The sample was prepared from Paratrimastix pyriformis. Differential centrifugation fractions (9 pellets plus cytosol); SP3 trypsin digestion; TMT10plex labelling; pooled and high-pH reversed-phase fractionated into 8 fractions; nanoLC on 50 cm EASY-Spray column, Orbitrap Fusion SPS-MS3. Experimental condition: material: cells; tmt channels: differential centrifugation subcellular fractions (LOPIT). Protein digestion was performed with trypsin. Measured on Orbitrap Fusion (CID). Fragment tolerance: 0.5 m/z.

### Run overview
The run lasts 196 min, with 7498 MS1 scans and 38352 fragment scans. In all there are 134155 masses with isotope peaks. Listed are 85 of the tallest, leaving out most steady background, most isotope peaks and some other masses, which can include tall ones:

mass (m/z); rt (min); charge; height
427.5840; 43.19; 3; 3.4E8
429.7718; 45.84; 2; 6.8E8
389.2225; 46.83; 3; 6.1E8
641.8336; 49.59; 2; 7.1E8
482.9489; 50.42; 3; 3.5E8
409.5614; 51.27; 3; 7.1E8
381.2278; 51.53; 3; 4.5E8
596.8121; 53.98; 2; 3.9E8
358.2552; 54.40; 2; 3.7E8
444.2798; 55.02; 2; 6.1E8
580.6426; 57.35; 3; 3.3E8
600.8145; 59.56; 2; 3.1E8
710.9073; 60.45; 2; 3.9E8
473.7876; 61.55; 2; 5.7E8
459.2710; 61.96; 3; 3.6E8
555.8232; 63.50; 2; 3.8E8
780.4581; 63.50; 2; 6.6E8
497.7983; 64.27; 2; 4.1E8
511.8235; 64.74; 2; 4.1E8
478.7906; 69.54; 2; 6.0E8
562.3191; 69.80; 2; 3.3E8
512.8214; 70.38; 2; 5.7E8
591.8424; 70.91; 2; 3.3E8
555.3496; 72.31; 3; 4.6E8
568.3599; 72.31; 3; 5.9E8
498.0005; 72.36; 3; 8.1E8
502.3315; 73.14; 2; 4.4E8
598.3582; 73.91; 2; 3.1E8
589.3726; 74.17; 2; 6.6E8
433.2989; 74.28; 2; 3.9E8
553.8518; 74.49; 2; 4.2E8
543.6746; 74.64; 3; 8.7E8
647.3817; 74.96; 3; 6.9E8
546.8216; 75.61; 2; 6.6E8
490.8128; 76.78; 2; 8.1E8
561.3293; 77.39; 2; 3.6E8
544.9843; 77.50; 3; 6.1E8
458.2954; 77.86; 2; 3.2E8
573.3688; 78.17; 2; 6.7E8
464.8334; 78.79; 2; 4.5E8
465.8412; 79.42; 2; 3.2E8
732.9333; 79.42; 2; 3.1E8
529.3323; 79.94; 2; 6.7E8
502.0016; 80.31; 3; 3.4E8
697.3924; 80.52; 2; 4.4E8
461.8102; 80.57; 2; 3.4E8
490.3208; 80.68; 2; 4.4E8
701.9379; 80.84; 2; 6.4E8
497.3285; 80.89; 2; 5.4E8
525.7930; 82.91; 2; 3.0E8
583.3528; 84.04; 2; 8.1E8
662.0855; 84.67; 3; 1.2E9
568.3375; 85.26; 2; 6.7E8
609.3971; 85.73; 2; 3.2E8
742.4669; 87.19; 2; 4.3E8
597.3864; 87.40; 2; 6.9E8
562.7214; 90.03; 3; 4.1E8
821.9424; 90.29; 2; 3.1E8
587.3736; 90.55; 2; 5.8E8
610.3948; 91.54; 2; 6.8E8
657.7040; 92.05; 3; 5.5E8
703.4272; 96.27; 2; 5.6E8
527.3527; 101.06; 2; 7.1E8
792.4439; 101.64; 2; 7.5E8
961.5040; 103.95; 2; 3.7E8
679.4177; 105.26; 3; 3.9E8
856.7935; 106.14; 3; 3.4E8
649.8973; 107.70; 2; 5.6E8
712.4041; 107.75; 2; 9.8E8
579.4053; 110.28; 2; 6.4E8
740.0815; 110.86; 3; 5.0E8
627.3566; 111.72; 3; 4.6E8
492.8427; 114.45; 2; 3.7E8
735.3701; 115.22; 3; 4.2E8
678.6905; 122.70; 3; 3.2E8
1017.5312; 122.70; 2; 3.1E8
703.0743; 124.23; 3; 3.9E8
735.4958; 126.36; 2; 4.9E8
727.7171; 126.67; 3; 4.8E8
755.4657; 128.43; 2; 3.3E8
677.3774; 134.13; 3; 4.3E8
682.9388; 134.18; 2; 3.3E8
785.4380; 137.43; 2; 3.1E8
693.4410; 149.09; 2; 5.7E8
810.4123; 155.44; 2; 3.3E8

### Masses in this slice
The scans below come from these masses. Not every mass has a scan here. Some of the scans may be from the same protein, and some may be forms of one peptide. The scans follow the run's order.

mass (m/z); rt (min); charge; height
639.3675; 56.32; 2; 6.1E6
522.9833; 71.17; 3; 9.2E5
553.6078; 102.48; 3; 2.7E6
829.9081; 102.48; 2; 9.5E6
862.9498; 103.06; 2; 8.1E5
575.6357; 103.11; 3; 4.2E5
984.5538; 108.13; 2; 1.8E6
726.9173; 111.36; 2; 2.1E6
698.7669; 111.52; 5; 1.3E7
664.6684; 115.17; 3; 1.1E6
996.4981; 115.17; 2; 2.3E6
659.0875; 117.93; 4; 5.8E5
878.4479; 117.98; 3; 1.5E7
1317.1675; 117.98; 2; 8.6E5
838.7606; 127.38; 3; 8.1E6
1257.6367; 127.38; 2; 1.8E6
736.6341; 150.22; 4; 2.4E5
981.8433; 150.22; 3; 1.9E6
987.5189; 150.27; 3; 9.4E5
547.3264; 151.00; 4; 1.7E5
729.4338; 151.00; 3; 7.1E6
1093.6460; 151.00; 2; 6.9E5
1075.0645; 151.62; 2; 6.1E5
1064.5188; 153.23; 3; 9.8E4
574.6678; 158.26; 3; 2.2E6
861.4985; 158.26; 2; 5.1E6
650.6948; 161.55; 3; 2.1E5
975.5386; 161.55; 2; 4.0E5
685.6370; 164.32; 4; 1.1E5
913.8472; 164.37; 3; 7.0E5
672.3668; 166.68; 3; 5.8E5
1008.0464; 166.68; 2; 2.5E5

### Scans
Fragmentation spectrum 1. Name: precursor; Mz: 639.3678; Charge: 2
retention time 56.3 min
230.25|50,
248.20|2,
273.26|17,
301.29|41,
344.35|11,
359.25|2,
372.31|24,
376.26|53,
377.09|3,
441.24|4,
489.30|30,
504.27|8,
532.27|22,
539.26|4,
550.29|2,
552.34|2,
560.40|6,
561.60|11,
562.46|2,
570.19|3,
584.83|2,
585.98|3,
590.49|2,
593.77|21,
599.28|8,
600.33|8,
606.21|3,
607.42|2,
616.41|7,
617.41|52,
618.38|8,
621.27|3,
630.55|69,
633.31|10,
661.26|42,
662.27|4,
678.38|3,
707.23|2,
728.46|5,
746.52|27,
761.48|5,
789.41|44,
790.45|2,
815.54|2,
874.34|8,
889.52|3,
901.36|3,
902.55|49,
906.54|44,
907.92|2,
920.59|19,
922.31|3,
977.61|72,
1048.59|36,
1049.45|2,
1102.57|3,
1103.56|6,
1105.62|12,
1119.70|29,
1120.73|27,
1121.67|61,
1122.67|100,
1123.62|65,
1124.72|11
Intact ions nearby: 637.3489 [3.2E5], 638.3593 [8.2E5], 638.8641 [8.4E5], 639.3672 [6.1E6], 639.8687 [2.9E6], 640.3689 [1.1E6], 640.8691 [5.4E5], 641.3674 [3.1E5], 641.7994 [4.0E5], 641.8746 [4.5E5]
Leading candidate: (tmt)-AAC(cam)EQLK(tmt)
ID confidence: very strong
Protein: leucine--tRNA ligase (PAPYR_1880, A0ABQ8URH5)
Fragment assignments: 273.26 -> a1, 301.29 -> b1, 344.35 -> a2, 359.25 -> y1-NH3, 372.31 -> b2, 376.26 -> y1, 377.09 -> y1 isotope, 489.30 -> y2 or y6++, 504.27 -> a3, 532.27 -> b3, 617.41 -> y3, 618.38 -> y3 isotope, 630.55 -> parent-H2O++, 661.26 -> b4, 662.27 -> b4 isotope, 728.46 -> y4-H2O, 746.52 -> y4, 761.48 -> a5, 789.41 -> b5, 790.45 -> b5 isotope, 889.52 -> y5-NH3, 902.55 -> b6, 906.54 -> y5, 977.61 -> y6

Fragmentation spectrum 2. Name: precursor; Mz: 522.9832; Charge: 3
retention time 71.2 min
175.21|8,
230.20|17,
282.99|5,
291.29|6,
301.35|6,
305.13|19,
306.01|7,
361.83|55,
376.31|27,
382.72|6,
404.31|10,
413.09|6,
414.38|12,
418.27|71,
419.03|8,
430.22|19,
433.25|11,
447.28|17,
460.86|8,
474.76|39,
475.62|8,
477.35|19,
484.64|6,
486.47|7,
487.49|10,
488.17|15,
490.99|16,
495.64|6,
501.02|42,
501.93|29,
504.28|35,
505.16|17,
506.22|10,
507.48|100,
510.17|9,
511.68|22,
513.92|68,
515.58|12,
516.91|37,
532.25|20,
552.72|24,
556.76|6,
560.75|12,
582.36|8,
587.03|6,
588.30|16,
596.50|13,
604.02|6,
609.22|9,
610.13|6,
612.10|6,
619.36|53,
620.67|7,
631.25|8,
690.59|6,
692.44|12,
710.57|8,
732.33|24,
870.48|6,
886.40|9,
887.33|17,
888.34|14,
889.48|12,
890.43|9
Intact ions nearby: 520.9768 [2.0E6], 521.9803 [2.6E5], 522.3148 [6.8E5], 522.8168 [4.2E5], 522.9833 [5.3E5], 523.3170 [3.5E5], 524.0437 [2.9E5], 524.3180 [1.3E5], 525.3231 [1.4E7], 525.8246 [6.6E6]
Leading candidate: (tmt)-ANGHLLIDGAK(tmt)
ID confidence: very strong
Protein: leucine--tRNA ligase (PAPYR_1880, A0ABQ8URH5)
Fragment assignments: 305.13 -> b4++, 361.83 -> b5++, 376.31 -> y1, 414.38 -> y6-H2O++, 418.27 -> b6++, 430.22 -> y2-NH3, 447.28 -> y2, 474.76 -> b7++, 504.28 -> y3, 516.91 -> parent-H2O+++, 532.25 -> b8++, 560.75 -> b9++, 596.50 -> b10++, 609.22 -> b4, 619.36 -> y4, 732.33 -> y5

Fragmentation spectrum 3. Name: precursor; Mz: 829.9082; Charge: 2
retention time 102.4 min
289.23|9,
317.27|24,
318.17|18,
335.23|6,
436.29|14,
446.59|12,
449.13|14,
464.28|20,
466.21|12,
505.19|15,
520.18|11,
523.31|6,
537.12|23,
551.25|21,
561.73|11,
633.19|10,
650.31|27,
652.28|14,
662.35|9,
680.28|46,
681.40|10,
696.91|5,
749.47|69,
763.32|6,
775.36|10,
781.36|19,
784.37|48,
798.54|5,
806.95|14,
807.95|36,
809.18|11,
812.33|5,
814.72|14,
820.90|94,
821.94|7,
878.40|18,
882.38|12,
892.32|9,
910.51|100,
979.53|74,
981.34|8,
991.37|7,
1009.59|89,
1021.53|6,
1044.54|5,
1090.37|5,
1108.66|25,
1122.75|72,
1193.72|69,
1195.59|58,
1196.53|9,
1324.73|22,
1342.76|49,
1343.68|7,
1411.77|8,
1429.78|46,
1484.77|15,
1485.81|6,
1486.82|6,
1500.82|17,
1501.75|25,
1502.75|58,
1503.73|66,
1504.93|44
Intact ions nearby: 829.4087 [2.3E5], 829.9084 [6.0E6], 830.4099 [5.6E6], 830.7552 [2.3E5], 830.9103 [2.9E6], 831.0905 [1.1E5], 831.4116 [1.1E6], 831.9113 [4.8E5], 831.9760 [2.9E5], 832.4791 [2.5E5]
Leading candidate: (tmt)-SFSETEVLAMC(cam)R
ID confidence: very strong
Protein: leucine--tRNA ligase (PAPYR_1880, A0ABQ8URH5)
Fragment assignments: 289.23 -> a1, 317.27 -> b1, 335.23 -> y2, 436.29 -> a2, 449.13 -> y3-NH3, 464.28 -> b2, 466.21 -> y3, 520.18 -> y4-NH3, 523.31 -> a3, 537.12 -> y4, 551.25 -> b3, 650.31 -> y5, 652.28 -> a4, 662.35 -> b4-H2O, 680.28 -> b4, 681.40 -> b4 isotope, 749.47 -> y6, 763.32 -> b5-H2O, 781.36 -> b5, 820.90 -> parent-H2O++, 878.40 -> y7, 910.51 -> b6, 979.53 -> y8, 991.37 -> b7-H2O, 1009.59 -> b7, 1090.37 -> y9-H2O, 1108.66 -> y9, 1122.75 -> b8, 1193.72 -> b9, 1195.59 -> y10, 1196.53 -> y10 isotope, 1324.73 -> b10, 1342.76 -> y11, 1343.68 -> y11 isotope, 1484.77 -> b11, 1485.81 -> b11 isotope

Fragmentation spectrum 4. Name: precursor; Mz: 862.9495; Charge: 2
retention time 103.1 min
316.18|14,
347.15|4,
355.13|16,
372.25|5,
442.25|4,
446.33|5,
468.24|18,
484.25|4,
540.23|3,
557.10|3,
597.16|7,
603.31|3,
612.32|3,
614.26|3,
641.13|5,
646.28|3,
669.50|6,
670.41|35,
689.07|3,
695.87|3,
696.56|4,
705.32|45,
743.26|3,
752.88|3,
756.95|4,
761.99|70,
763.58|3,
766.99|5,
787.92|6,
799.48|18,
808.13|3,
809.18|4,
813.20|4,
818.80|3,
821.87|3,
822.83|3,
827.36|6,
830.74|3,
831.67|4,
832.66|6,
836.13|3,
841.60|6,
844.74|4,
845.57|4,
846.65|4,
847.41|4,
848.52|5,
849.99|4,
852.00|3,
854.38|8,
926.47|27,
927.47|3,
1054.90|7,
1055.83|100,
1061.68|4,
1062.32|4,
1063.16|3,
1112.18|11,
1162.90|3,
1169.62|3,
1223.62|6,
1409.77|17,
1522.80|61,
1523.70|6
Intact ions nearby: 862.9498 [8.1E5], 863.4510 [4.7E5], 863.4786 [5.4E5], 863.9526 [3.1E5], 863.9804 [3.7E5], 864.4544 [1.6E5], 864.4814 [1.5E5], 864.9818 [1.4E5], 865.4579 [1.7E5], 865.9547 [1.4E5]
Leading candidate: (tmt)-AAPATDAVEPAGELPS
ID confidence: very strong
Protein: leucine--tRNA ligase (PAPYR_1880, A0ABQ8URH5)
Fragment assignments: 316.18 -> y3, 355.13 -> b2-NH3, 372.25 -> b2, 484.25 -> y5-H2O, 540.23 -> b4, 670.41 -> y7, 799.48 -> y8 or a7, 827.36 -> b7, 926.47 -> b8, 927.47 -> b8 isotope, 1055.83 -> b9, 1223.62 -> b11, 1409.77 -> b13, 1522.80 -> b14, 1523.70 -> b14 isotope

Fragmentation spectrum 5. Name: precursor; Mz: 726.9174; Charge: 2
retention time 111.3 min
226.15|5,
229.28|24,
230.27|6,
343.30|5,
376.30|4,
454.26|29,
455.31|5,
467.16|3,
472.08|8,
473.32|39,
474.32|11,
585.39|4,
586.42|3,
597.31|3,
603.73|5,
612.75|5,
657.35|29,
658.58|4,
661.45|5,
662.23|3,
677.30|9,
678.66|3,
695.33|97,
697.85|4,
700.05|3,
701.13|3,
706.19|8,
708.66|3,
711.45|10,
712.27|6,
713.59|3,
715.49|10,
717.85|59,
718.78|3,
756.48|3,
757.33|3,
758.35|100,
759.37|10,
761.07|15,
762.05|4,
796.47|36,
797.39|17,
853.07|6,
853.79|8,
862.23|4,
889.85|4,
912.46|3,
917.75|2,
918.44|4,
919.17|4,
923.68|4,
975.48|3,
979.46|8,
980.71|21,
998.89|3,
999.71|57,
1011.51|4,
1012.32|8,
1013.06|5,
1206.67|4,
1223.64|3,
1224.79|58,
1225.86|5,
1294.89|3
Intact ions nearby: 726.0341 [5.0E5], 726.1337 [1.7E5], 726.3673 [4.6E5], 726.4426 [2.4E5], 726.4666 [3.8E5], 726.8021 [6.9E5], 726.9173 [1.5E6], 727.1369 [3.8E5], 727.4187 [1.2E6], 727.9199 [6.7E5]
Leading candidate: (tmt)-LQSVTPGSPQPL
ID confidence: very strong
Protein: leucine--tRNA ligase (PAPYR_1880, A0ABQ8URH5)
Fragment assignments: 229.28 -> y2, 343.30 -> b1, 454.26 -> y4 or b2-NH3, 657.35 -> b4, 677.30 -> y7-H2O, 695.33 -> y7, 717.85 -> parent-H2O++, 758.35 -> b5, 759.37 -> b5 isotope, 796.47 -> y8, 797.39 -> y8 isotope, 912.46 -> b7, 999.71 -> b8, 1206.67 -> b10-H2O, 1224.79 -> b10, 1225.86 -> b10 isotope

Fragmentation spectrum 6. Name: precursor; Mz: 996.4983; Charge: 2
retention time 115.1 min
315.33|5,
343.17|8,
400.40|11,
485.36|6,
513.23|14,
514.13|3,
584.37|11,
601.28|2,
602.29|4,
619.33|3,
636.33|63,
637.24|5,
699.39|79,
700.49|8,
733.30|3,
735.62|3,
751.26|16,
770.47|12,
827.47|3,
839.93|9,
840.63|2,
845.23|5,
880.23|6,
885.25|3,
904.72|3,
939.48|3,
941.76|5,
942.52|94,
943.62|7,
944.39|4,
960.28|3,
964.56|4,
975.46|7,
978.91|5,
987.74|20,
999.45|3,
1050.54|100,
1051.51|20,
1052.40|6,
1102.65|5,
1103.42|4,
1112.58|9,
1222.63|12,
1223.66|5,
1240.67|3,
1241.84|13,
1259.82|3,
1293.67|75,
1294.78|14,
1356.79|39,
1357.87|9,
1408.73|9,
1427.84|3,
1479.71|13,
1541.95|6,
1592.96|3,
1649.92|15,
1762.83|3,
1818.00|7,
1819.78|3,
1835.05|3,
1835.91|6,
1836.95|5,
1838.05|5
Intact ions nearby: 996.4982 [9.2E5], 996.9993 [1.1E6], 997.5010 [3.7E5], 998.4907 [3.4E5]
Leading candidate: (tmt)-LGLADAGDGIEDANFER
ID confidence: very strong
Protein: leucine--tRNA ligase (PAPYR_1880, A0ABQ8URH5)
Fragment assignments: 315.33 -> a1, 343.17 -> b1, 400.40 -> b2, 485.36 -> a3, 513.23 -> b3, 514.13 -> b3 isotope, 584.37 -> b4, 619.33 -> y5-NH3, 636.33 -> y5, 637.24 -> y5 isotope, 699.39 -> b5, 700.49 -> b5 isotope, 733.30 -> y6-H2O, 751.26 -> y6, 770.47 -> b6, 827.47 -> b7, 880.23 -> y7, 942.52 -> b8, 943.62 -> b8 isotope, 975.46 -> y8-H2O, 987.74 -> parent-H2O++, 999.45 -> b9, 1050.54 -> y9, 1051.51 -> y9 isotope, 1112.58 -> b10, 1222.63 -> y11, 1241.84 -> b11, 1293.67 -> y12, 1294.78 -> y12 isotope, 1356.79 -> b12, 1357.87 -> b12 isotope, 1408.73 -> y13, 1427.84 -> b13, 1479.71 -> y14, 1541.95 -> b14, 1592.96 -> y15, 1649.92 -> y16, 1818.00 -> b16

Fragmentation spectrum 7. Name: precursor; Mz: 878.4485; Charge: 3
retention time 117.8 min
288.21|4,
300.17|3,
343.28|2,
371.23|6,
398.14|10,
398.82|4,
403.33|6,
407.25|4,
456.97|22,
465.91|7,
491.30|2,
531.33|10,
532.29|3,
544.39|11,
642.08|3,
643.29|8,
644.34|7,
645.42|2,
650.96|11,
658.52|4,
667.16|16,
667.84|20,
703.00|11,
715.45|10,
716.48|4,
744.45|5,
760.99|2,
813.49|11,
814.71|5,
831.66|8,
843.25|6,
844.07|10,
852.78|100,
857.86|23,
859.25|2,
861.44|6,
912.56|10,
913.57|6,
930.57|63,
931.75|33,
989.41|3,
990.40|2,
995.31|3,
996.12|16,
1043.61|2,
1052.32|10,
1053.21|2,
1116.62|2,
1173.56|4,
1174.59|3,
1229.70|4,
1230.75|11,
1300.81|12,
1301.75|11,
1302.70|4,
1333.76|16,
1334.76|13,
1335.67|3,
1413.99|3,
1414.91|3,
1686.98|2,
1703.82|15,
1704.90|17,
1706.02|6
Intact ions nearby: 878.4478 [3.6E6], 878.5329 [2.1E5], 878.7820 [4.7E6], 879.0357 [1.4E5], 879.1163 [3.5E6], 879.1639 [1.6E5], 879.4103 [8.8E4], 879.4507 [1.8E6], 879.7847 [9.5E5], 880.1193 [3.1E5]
Leading candidate: (tmt)-GTGVVTSVPSDAPDDYQALQDLR
ID confidence: very strong
Protein: leucine--tRNA ligase (PAPYR_1880, A0ABQ8URH5)
Fragment assignments: 288.21 -> y2, 403.33 -> y3, 531.33 -> y4, 532.29 -> y4 isotope, 544.39 -> b4, 643.29 -> b5, 650.96 -> b12++, 658.52 -> y11-H2O++, 667.16 -> y11++, 703.00 -> y12++, 715.45 -> y6, 744.45 -> b6, 813.49 -> b7-H2O, 831.66 -> b7, 852.78 -> y15++, 912.56 -> b8-H2O, 913.57 -> b8-H2O isotope, 930.57 -> b8, 931.75 -> b8 isotope, 996.12 -> y18++, 1052.32 -> b19++, 1173.56 -> b21++, 1229.70 -> b11, 1300.81 -> b12, 1301.75 -> b12 isotope, 1333.76 -> y11, 1334.76 -> y11 isotope, 1703.82 -> y15, 1704.90 -> y15 isotope

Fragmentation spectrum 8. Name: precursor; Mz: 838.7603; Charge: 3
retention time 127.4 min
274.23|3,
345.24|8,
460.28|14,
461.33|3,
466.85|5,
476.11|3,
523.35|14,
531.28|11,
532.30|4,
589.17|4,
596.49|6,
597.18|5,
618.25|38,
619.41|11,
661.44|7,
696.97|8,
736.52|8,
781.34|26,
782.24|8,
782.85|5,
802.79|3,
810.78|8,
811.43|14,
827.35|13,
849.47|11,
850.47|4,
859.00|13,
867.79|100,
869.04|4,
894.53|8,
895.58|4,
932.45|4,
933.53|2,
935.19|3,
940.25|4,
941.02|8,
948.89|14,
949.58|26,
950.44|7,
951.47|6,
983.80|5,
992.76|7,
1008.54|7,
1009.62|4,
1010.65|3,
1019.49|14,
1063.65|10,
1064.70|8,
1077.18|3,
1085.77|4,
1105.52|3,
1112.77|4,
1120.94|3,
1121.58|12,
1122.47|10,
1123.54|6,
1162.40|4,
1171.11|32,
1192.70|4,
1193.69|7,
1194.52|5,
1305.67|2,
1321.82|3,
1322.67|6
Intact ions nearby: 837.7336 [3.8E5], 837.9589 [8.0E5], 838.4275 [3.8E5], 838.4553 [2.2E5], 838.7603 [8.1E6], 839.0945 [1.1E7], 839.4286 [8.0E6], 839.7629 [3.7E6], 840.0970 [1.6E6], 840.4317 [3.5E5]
Leading candidate: (tmt)-STGNFLTLEEANNLYSADAVR
ID confidence: very strong
Protein: leucine--tRNA ligase (PAPYR_1880, A0ABQ8URH5)
Fragment assignments: 274.23 -> y2, 345.24 -> y3, 460.28 -> y4, 461.33 -> y4 isotope, 531.28 -> y5, 532.30 -> y5 isotope, 618.25 -> y6, 619.41 -> y6 isotope, 661.44 -> b10++, 696.97 -> b11++, 736.52 -> b5, 781.34 -> y7, 782.24 -> y7 isotope, 782.85 -> y14++, 810.78 -> b13++, 849.47 -> b6, 850.47 -> b6 isotope, 867.79 -> b14++, 894.53 -> y8, 895.58 -> y8 isotope, 932.45 -> b7-H2O, 948.89 -> b15++, 1008.54 -> y9, 1009.62 -> y9 isotope, 1019.49 -> b17-H2O++ or b17-NH3++, 1063.65 -> b8, 1064.70 -> b8 isotope, 1085.77 -> b18++, 1192.70 -> b9, 1193.69 -> y11, 1194.52 -> y11 isotope, 1321.82 -> b10, 1322.67 -> y12

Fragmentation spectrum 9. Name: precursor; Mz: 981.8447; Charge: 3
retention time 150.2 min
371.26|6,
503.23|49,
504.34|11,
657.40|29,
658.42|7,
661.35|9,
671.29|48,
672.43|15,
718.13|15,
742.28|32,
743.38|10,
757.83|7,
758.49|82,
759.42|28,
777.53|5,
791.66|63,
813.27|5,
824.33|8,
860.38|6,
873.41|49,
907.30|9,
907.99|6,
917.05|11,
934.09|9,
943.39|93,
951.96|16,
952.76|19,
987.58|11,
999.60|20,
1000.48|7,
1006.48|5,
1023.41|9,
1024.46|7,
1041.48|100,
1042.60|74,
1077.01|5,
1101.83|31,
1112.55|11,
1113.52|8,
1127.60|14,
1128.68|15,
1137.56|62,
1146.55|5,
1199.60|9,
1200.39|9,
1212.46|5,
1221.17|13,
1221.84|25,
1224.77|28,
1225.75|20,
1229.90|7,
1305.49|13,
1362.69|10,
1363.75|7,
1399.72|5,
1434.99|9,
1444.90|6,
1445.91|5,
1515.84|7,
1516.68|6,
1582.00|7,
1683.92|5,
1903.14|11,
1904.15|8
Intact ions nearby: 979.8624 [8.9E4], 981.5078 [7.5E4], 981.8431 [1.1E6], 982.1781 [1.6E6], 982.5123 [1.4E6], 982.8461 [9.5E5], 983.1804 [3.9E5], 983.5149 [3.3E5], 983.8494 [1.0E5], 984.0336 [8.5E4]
Against scan 5, the neutral mass is about 1490.69 Da heavier. Recurring here: that scan's b4, b5, b8 and b10.
Leading candidate: (tmt)-LQSVTPGSPQPLFYSAPMAAPAPASTQ
ID confidence: very strong
Protein: leucine--tRNA ligase (PAPYR_1880, A0ABQ8URH5)
Fragment assignments: 503.23 -> y5, 504.34 -> y5 isotope, 657.40 -> b4, 658.42 -> b4 isotope, 661.35 -> b11++, 671.29 -> y7, 672.43 -> y7 isotope, 718.13 -> b12++, 742.28 -> y8, 743.38 -> y8 isotope, 758.49 -> b5, 759.42 -> b5 isotope, 791.66 -> b13++, 813.27 -> y9, 873.41 -> b14++, 951.96 -> b16++, 999.60 -> b8, 1023.41 -> y11-H2O, 1041.48 -> y11, 1042.60 -> y11 isotope, 1101.83 -> b19++, 1112.55 -> y12, 1113.52 -> y12 isotope, 1137.56 -> b20++, 1199.60 -> y13, 1221.17 -> b22++, 1224.77 -> b10, 1225.75 -> b10 isotope, 1305.49 -> b24++, 1362.69 -> y14, 1363.75 -> y14 isotope, 1399.72 -> b26++, 1582.00 -> b13, 1903.14 -> b16, 1904.15 -> b16 isotope

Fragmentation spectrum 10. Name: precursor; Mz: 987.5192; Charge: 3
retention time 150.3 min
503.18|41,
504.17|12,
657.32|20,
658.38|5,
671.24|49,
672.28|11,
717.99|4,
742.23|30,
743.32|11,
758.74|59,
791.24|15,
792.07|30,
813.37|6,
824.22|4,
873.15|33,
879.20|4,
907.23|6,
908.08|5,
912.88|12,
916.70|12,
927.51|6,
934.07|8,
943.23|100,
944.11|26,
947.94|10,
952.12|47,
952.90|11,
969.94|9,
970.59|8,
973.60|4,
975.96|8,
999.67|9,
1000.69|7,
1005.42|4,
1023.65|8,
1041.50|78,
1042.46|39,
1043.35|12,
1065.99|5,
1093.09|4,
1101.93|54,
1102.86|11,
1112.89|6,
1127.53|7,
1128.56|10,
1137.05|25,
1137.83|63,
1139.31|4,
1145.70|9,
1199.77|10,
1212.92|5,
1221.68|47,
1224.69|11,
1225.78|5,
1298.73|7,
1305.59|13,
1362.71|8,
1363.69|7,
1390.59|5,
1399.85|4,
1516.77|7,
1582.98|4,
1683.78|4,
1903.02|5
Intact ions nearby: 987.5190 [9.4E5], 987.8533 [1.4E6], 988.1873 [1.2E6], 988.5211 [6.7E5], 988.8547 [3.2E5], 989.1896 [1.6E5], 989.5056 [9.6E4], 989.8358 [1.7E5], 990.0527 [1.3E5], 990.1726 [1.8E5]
Leading candidate: (tmt)-LQSVTPGSPQPLFYSAPM(ox)AAPAPASTQ with an M+1 precursor
ID confidence: strong
Protein: leucine--tRNA ligase (PAPYR_1880, A0ABQ8URH5)
Fragment assignments: 503.18 -> y5, 504.17 -> y5 isotope, 657.32 -> b4, 658.38 -> b4 isotope, 671.24 -> y7, 672.28 -> y7 isotope, 742.23 -> y8, 743.32 -> y8 isotope, 791.24 -> b13++, 813.37 -> y9, 873.15 -> b14++, 916.70 -> b15++, 943.23 -> b16-H2O++, 952.12 -> b16++, 999.67 -> b8, 1128.56 -> y12, 1224.69 -> b10, 1225.78 -> b10 isotope, 1903.02 -> b16

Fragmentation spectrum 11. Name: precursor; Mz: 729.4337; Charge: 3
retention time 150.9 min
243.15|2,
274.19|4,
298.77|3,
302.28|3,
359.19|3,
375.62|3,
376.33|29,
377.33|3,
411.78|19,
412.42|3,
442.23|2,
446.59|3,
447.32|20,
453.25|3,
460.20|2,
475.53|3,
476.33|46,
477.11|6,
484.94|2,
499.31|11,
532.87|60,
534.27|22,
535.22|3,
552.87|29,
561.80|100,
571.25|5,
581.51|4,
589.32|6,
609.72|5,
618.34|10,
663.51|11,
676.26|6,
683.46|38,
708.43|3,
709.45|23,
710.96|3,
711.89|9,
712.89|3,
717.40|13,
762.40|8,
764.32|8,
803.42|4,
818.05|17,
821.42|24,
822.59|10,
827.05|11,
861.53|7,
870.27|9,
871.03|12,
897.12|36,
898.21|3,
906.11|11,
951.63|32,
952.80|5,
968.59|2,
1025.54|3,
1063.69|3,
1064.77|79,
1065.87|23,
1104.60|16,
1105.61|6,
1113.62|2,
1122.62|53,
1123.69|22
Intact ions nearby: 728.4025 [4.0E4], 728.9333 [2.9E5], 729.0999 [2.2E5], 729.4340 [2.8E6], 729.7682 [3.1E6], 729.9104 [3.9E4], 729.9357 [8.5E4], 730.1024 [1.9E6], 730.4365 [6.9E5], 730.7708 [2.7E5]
Leading candidate: (tmt)-AVVPIIEIPGFGTESAK(tmt)
ID confidence: very strong
Protein: leucine--tRNA ligase (PAPYR_1880, A0ABQ8URH5)
Fragment assignments: 376.33 -> y1, 377.33 -> y1 isotope, 447.32 -> y2, 476.33 -> b7++, 484.94 -> y7++, 499.31 -> b3, 532.87 -> b8++, 534.27 -> y3, 535.22 -> y3 isotope, 552.87 -> y9-H2O++, 561.80 -> y9++, 581.51 -> b9++, 618.34 -> y10++, 663.51 -> y4, 709.45 -> b5, 711.89 -> b12++, 762.40 -> b13++, 764.32 -> y5, 803.42 -> y6-H2O, 818.05 -> b14-H2O++, 821.42 -> y6, 827.05 -> b14++, 861.53 -> b15-H2O++, 897.12 -> b16-H2O++, 906.11 -> b16++, 951.63 -> b7, 952.80 -> b7 isotope, 968.59 -> y7, 1025.54 -> y8, 1064.77 -> b8, 1065.87 -> b8 isotope, 1104.60 -> y9-H2O, 1122.62 -> y9, 1123.69 -> y9 isotope

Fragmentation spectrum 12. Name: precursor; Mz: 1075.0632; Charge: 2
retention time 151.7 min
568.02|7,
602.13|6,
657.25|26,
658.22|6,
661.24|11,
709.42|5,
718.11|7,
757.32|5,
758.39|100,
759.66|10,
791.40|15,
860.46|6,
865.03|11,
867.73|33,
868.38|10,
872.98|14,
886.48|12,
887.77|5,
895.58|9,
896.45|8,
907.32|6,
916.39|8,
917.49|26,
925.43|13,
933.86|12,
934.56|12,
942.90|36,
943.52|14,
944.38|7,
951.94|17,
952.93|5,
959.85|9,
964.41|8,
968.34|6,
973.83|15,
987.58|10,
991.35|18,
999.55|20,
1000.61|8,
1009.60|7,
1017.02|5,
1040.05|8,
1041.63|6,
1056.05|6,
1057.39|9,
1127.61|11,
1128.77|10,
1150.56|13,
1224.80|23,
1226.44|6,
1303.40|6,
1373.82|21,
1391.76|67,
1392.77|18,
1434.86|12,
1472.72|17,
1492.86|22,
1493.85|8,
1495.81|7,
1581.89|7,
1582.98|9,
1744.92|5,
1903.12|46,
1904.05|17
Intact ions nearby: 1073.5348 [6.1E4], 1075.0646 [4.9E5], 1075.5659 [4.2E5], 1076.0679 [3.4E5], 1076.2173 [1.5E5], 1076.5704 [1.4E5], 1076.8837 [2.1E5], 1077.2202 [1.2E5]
Relative to scan 5, this peptide measures about 696.29 Da heavier. Recurring here: scan 5's b4, b5, b8 and b10. Shifted by that mass: scan 5's y2 to 925.43 (y8 here), y7 to 1391.76 (y13 here), y8 to 1492.86 (y14 here).
Leading candidate: (tmt)-LQSVTPGSPQPLFYSAPM
ID confidence: strong
Protein: leucine--tRNA ligase (PAPYR_1880, A0ABQ8URH5)
Fragment assignments: 568.02 -> y5, 657.25 -> b4, 658.22 -> b4 isotope, 758.39 -> b5, 895.58 -> b7-NH3, 907.32 -> y8-H2O, 925.43 -> y8, 999.55 -> b8, 1000.61 -> b8 isotope, 1150.56 -> y10, 1224.80 -> b10, 1391.76 -> y13, 1392.77 -> y13 isotope, 1434.86 -> b12, 1492.86 -> y14, 1493.85 -> y14 isotope, 1581.89 -> b13, 1582.98 -> b13 isotope, 1744.92 -> b14, 1903.12 -> b16, 1904.05 -> b16 isotope

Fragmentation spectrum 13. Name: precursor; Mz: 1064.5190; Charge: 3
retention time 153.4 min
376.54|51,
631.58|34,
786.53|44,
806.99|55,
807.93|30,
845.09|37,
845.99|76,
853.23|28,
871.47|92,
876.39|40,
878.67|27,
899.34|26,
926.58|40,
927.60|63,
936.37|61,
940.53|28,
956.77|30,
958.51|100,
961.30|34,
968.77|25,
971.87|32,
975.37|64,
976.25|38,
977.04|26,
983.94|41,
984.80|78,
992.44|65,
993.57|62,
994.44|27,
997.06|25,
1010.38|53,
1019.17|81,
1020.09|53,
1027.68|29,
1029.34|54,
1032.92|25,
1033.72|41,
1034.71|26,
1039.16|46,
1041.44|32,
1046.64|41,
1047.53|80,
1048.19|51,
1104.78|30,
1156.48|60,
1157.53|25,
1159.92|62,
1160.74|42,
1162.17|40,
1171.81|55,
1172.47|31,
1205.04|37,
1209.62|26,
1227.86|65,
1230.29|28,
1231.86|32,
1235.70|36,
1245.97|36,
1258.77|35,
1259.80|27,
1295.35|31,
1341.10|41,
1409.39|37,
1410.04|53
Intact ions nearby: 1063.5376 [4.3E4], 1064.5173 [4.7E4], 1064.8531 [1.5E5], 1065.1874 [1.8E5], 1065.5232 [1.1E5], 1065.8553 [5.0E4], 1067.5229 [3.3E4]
Leading candidate: (tmt)-SGNEC(cam)VVALTDQWYIAYGEEDWK(tmt)
ID confidence: moderate
Protein: leucine--tRNA ligase (PAPYR_1880, A0ABQ8URH5), if the peptide is right
Fragment assignments: 376.54 -> y1, 845.09 -> y11++, 876.39 -> b6, 983.94 -> b15++, 992.44 -> y6, 1019.17 -> b16++, 1046.64 -> b8, 1209.62 -> y8-NH3, 1410.04 -> y21++

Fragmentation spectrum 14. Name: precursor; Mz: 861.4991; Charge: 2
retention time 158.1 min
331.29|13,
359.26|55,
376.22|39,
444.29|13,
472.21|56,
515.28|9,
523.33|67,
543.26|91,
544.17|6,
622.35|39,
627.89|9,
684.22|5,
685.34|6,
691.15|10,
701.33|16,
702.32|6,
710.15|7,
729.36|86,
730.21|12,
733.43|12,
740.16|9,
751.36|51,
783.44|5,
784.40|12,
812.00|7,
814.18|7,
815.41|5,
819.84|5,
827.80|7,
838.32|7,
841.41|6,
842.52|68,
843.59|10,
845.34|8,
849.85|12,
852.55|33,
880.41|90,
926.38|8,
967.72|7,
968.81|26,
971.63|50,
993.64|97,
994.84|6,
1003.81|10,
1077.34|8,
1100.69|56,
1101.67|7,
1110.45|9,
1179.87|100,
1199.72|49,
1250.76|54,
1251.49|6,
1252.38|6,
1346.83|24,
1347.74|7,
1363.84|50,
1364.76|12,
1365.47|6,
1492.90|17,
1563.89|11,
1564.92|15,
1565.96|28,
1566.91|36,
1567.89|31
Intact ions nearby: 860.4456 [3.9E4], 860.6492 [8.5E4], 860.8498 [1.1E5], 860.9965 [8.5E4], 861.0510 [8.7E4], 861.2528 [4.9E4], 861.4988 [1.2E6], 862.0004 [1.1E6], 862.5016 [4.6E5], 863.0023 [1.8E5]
Leading candidate: (tmt)-ELAWIEEVFK(tmt)
ID confidence: very strong
Protein: leucine--tRNA ligase (PAPYR_1880, A0ABQ8URH5)
Fragment assignments: 331.29 -> a1, 359.26 -> b1, 376.22 -> y1, 444.29 -> a2, 472.21 -> b2, 515.28 -> a3, 523.33 -> y2, 543.26 -> b3, 544.17 -> b3 isotope, 622.35 -> y3, 701.33 -> a4, 729.36 -> b4, 730.21 -> b4 isotope, 733.43 -> y4-H2O, 751.36 -> y4, 842.52 -> b5, 843.59 -> b5 isotope, 852.55 -> parent-H2O++, 880.41 -> y5, 971.63 -> b6, 993.64 -> y6, 1100.69 -> b7, 1101.67 -> b7 isotope, 1179.87 -> y7, 1199.72 -> b8, 1250.76 -> y8, 1346.83 -> b9, 1347.74 -> b9 isotope, 1363.84 -> y9, 1364.76 -> y9 isotope

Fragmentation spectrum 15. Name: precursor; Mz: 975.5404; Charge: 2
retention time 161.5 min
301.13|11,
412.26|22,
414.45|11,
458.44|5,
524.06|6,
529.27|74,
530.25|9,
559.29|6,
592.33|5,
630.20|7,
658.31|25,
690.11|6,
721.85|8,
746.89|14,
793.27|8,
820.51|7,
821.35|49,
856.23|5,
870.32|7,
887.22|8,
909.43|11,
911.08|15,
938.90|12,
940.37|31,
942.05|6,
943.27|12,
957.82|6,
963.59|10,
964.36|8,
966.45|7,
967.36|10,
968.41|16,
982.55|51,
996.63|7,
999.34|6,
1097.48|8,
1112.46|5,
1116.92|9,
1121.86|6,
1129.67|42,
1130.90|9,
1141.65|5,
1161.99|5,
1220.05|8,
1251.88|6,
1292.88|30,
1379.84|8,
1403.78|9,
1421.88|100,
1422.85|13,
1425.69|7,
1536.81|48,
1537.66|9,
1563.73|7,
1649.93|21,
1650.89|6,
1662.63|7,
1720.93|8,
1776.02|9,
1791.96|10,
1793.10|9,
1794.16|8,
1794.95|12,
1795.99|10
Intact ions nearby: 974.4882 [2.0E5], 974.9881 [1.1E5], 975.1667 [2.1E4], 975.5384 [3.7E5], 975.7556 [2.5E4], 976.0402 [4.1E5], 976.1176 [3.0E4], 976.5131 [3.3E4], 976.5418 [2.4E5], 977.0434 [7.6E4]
Leading candidate: (tmt)-AIDEYFPWQLAVLR
ID confidence: very strong
Protein: leucine--tRNA ligase (PAPYR_1880, A0ABQ8URH5)
Fragment assignments: 301.13 -> b1, 414.45 -> b2, 458.44 -> y4, 529.27 -> b3, 530.25 -> b3 isotope, 630.20 -> a4, 658.31 -> b4, 793.27 -> a5, 821.35 -> b5, 940.37 -> a6, 966.45 -> parent-H2O++, 967.36 -> parent-NH3++, 968.41 -> b6, 982.55 -> y8, 1129.67 -> y9, 1292.88 -> y10, 1379.84 -> b9, 1403.78 -> y11-H2O, 1421.88 -> y11, 1422.85 -> y11 isotope, 1536.81 -> y12, 1537.66 -> y12 isotope, 1563.73 -> b11, 1649.93 -> y13, 1650.89 -> y13 isotope, 1662.63 -> b12, 1776.02 -> b13

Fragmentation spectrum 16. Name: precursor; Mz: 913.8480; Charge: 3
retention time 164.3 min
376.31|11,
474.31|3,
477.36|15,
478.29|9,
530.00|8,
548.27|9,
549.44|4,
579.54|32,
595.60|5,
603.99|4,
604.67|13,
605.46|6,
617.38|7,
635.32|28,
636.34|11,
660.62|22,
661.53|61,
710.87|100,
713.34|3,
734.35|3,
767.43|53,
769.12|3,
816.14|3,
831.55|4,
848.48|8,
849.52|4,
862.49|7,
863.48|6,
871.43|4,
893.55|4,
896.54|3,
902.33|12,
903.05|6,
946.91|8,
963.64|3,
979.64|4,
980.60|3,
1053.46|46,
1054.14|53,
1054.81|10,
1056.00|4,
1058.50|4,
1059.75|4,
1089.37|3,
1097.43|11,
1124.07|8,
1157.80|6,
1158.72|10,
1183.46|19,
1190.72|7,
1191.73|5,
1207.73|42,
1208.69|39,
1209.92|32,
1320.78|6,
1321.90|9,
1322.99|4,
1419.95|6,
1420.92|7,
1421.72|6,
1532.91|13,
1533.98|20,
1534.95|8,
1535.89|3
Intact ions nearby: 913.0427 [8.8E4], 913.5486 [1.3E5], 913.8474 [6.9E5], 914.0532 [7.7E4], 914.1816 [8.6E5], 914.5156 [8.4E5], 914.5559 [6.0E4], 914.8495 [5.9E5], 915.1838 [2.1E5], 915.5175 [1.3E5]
Leading candidate: (tmt)-APLTSYPVVYVLPMMNVSATK(tmt)
ID confidence: very strong
Protein: leucine--tRNA ligase (PAPYR_1880, A0ABQ8URH5)
Fragment assignments: 376.31 -> y1, 477.36 -> y2, 530.00 -> b8++, 548.27 -> y3, 549.44 -> y3 isotope, 579.54 -> b9++, 604.67 -> y9++, 617.38 -> y4-H2O, 635.32 -> y4, 636.34 -> y4 isotope, 660.62 -> y10++ or b10++, 710.87 -> y11++ or b11++, 734.35 -> y5, 767.43 -> b12++, 831.55 -> y6-NH3, 848.48 -> y6, 849.52 -> y6 isotope, 862.49 -> b6, 979.64 -> y7, 1053.46 -> b17++, 1058.50 -> b8, 1157.80 -> b9, 1190.72 -> y9-NH3, 1191.73 -> y9-NH3 isotope, 1207.73 -> y9, 1208.69 -> y9 isotope, 1532.91 -> b12

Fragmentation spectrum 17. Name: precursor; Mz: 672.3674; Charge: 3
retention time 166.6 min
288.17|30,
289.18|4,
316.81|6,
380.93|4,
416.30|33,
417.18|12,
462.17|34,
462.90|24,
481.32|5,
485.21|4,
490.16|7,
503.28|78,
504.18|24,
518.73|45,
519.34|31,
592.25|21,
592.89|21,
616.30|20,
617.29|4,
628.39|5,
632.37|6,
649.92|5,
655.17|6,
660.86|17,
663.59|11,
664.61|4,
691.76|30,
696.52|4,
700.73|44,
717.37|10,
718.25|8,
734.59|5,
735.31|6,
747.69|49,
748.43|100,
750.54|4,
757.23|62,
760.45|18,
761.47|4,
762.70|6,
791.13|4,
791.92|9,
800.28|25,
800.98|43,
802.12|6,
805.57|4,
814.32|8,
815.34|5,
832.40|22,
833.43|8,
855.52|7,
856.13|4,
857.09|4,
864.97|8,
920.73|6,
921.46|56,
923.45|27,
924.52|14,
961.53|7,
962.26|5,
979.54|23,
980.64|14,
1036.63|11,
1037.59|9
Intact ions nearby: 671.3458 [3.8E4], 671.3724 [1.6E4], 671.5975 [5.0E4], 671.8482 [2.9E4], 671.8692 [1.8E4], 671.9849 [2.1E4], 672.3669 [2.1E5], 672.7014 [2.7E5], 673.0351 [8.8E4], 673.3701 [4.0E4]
Leading candidate: (tmt)-LM(ox)AAQYLFDTISQLR
ID confidence: very strong
Protein: leucine--tRNA ligase (PAPYR_1880, A0ABQ8URH5)
Fragment assignments: 288.17 -> y2, 416.30 -> y3, 417.18 -> y3 isotope, 462.17 -> a2 or b6++, 485.21 -> y4-H2O, 503.28 -> y4, 504.18 -> y4 isotope, 518.73 -> b7++, 592.25 -> b8++, 616.30 -> y5, 617.29 -> y5 isotope, 628.39 -> y10++, 632.37 -> b4, 649.92 -> b9++, 700.73 -> b10++, 717.37 -> y6, 757.23 -> b11++, 760.45 -> b5, 761.47 -> b5 isotope, 800.28 -> b12++, 832.40 -> y7, 833.43 -> y7 isotope, 855.52 -> b13-H2O++, 921.46 -> b14++, 923.45 -> b6, 924.52 -> b6 isotope, 961.53 -> y8-H2O, 979.54 -> y8, 980.64 -> y8 isotope, 1036.63 -> b7

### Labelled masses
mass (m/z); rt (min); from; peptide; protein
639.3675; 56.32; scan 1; (tmt)-AAC(cam)EQLK(tmt); leucine--tRNA ligase (A0ABQ8URH5)
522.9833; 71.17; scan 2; (tmt)-ANGHLLIDGAK(tmt); leucine--tRNA ligase (A0ABQ8URH5)
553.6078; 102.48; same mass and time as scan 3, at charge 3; (tmt)-SFSETEVLAMC(cam)R; leucine--tRNA ligase (A0ABQ8URH5)
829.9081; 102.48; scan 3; (tmt)-SFSETEVLAMC(cam)R; leucine--tRNA ligase (A0ABQ8URH5)
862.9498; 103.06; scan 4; (tmt)-AAPATDAVEPAGELPS; leucine--tRNA ligase (A0ABQ8URH5)
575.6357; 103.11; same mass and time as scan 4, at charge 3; (tmt)-AAPATDAVEPAGELPS; leucine--tRNA ligase (A0ABQ8URH5)
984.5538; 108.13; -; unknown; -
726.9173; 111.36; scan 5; (tmt)-LQSVTPGSPQPL; leucine--tRNA ligase (A0ABQ8URH5)
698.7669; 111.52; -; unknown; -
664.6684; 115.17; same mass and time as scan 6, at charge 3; (tmt)-LGLADAGDGIEDANFER; leucine--tRNA ligase (A0ABQ8URH5)
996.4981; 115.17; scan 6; (tmt)-LGLADAGDGIEDANFER; leucine--tRNA ligase (A0ABQ8URH5)
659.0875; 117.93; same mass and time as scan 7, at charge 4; (tmt)-GTGVVTSVPSDAPDDYQALQDLR; leucine--tRNA ligase (A0ABQ8URH5)
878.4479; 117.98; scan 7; (tmt)-GTGVVTSVPSDAPDDYQALQDLR; leucine--tRNA ligase (A0ABQ8URH5)
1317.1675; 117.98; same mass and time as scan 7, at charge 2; (tmt)-GTGVVTSVPSDAPDDYQALQDLR; leucine--tRNA ligase (A0ABQ8URH5)
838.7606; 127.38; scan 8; (tmt)-STGNFLTLEEANNLYSADAVR; leucine--tRNA ligase (A0ABQ8URH5)
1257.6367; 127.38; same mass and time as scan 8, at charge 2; (tmt)-STGNFLTLEEANNLYSADAVR; leucine--tRNA ligase (A0ABQ8URH5)
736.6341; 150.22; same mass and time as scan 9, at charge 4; (tmt)-LQSVTPGSPQPLFYSAPMAAPAPASTQ; leucine--tRNA ligase (A0ABQ8URH5)
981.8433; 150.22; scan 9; (tmt)-LQSVTPGSPQPLFYSAPMAAPAPASTQ; leucine--tRNA ligase (A0ABQ8URH5)
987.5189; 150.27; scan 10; (tmt)-LQSVTPGSPQPLFYSAPM(ox)AAPAPASTQ with an M+1 precursor; leucine--tRNA ligase (A0ABQ8URH5)
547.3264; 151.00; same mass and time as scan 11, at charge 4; (tmt)-AVVPIIEIPGFGTESAK(tmt); leucine--tRNA ligase (A0ABQ8URH5)
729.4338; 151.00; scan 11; (tmt)-AVVPIIEIPGFGTESAK(tmt); leucine--tRNA ligase (A0ABQ8URH5)
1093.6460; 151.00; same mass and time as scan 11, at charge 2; (tmt)-AVVPIIEIPGFGTESAK(tmt); leucine--tRNA ligase (A0ABQ8URH5)
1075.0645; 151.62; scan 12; (tmt)-LQSVTPGSPQPLFYSAPM; leucine--tRNA ligase (A0ABQ8URH5)
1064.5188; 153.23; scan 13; (tmt)-SGNEC(cam)VVALTDQWYIAYGEEDWK(tmt) (uncertain); leucine--tRNA ligase (A0ABQ8URH5), if the peptide is right
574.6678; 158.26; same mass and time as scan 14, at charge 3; (tmt)-ELAWIEEVFK(tmt); leucine--tRNA ligase (A0ABQ8URH5)
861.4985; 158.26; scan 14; (tmt)-ELAWIEEVFK(tmt); leucine--tRNA ligase (A0ABQ8URH5)
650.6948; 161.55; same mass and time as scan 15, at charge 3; (tmt)-AIDEYFPWQLAVLR; leucine--tRNA ligase (A0ABQ8URH5)
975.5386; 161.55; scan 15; (tmt)-AIDEYFPWQLAVLR; leucine--tRNA ligase (A0ABQ8URH5)
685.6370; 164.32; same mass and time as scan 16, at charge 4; (tmt)-APLTSYPVVYVLPMMNVSATK(tmt); leucine--tRNA ligase (A0ABQ8URH5)
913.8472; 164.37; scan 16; (tmt)-APLTSYPVVYVLPMMNVSATK(tmt); leucine--tRNA ligase (A0ABQ8URH5)
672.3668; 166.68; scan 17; (tmt)-LM(ox)AAQYLFDTISQLR; leucine--tRNA ligase (A0ABQ8URH5)
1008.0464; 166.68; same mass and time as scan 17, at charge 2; (tmt)-LM(ox)AAQYLFDTISQLR; leucine--tRNA ligase (A0ABQ8URH5)

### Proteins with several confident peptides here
- Scans 1, 2, 3, 4, 5, 6, 7, 8, 9, 10, 11, 12, 14, 15, 16 and 17: 15 peptides of leucine--tRNA ligase (PAPYR_1880, A0ABQ8URH5). These scans cover residues 398-441, 461-484, 740-750, 754-791, 804-813, 968-982, 1007-1020, 1080-1091, 1110-1125 and 1139-1165 of its 1165 residues. Scan 13 may belong here too.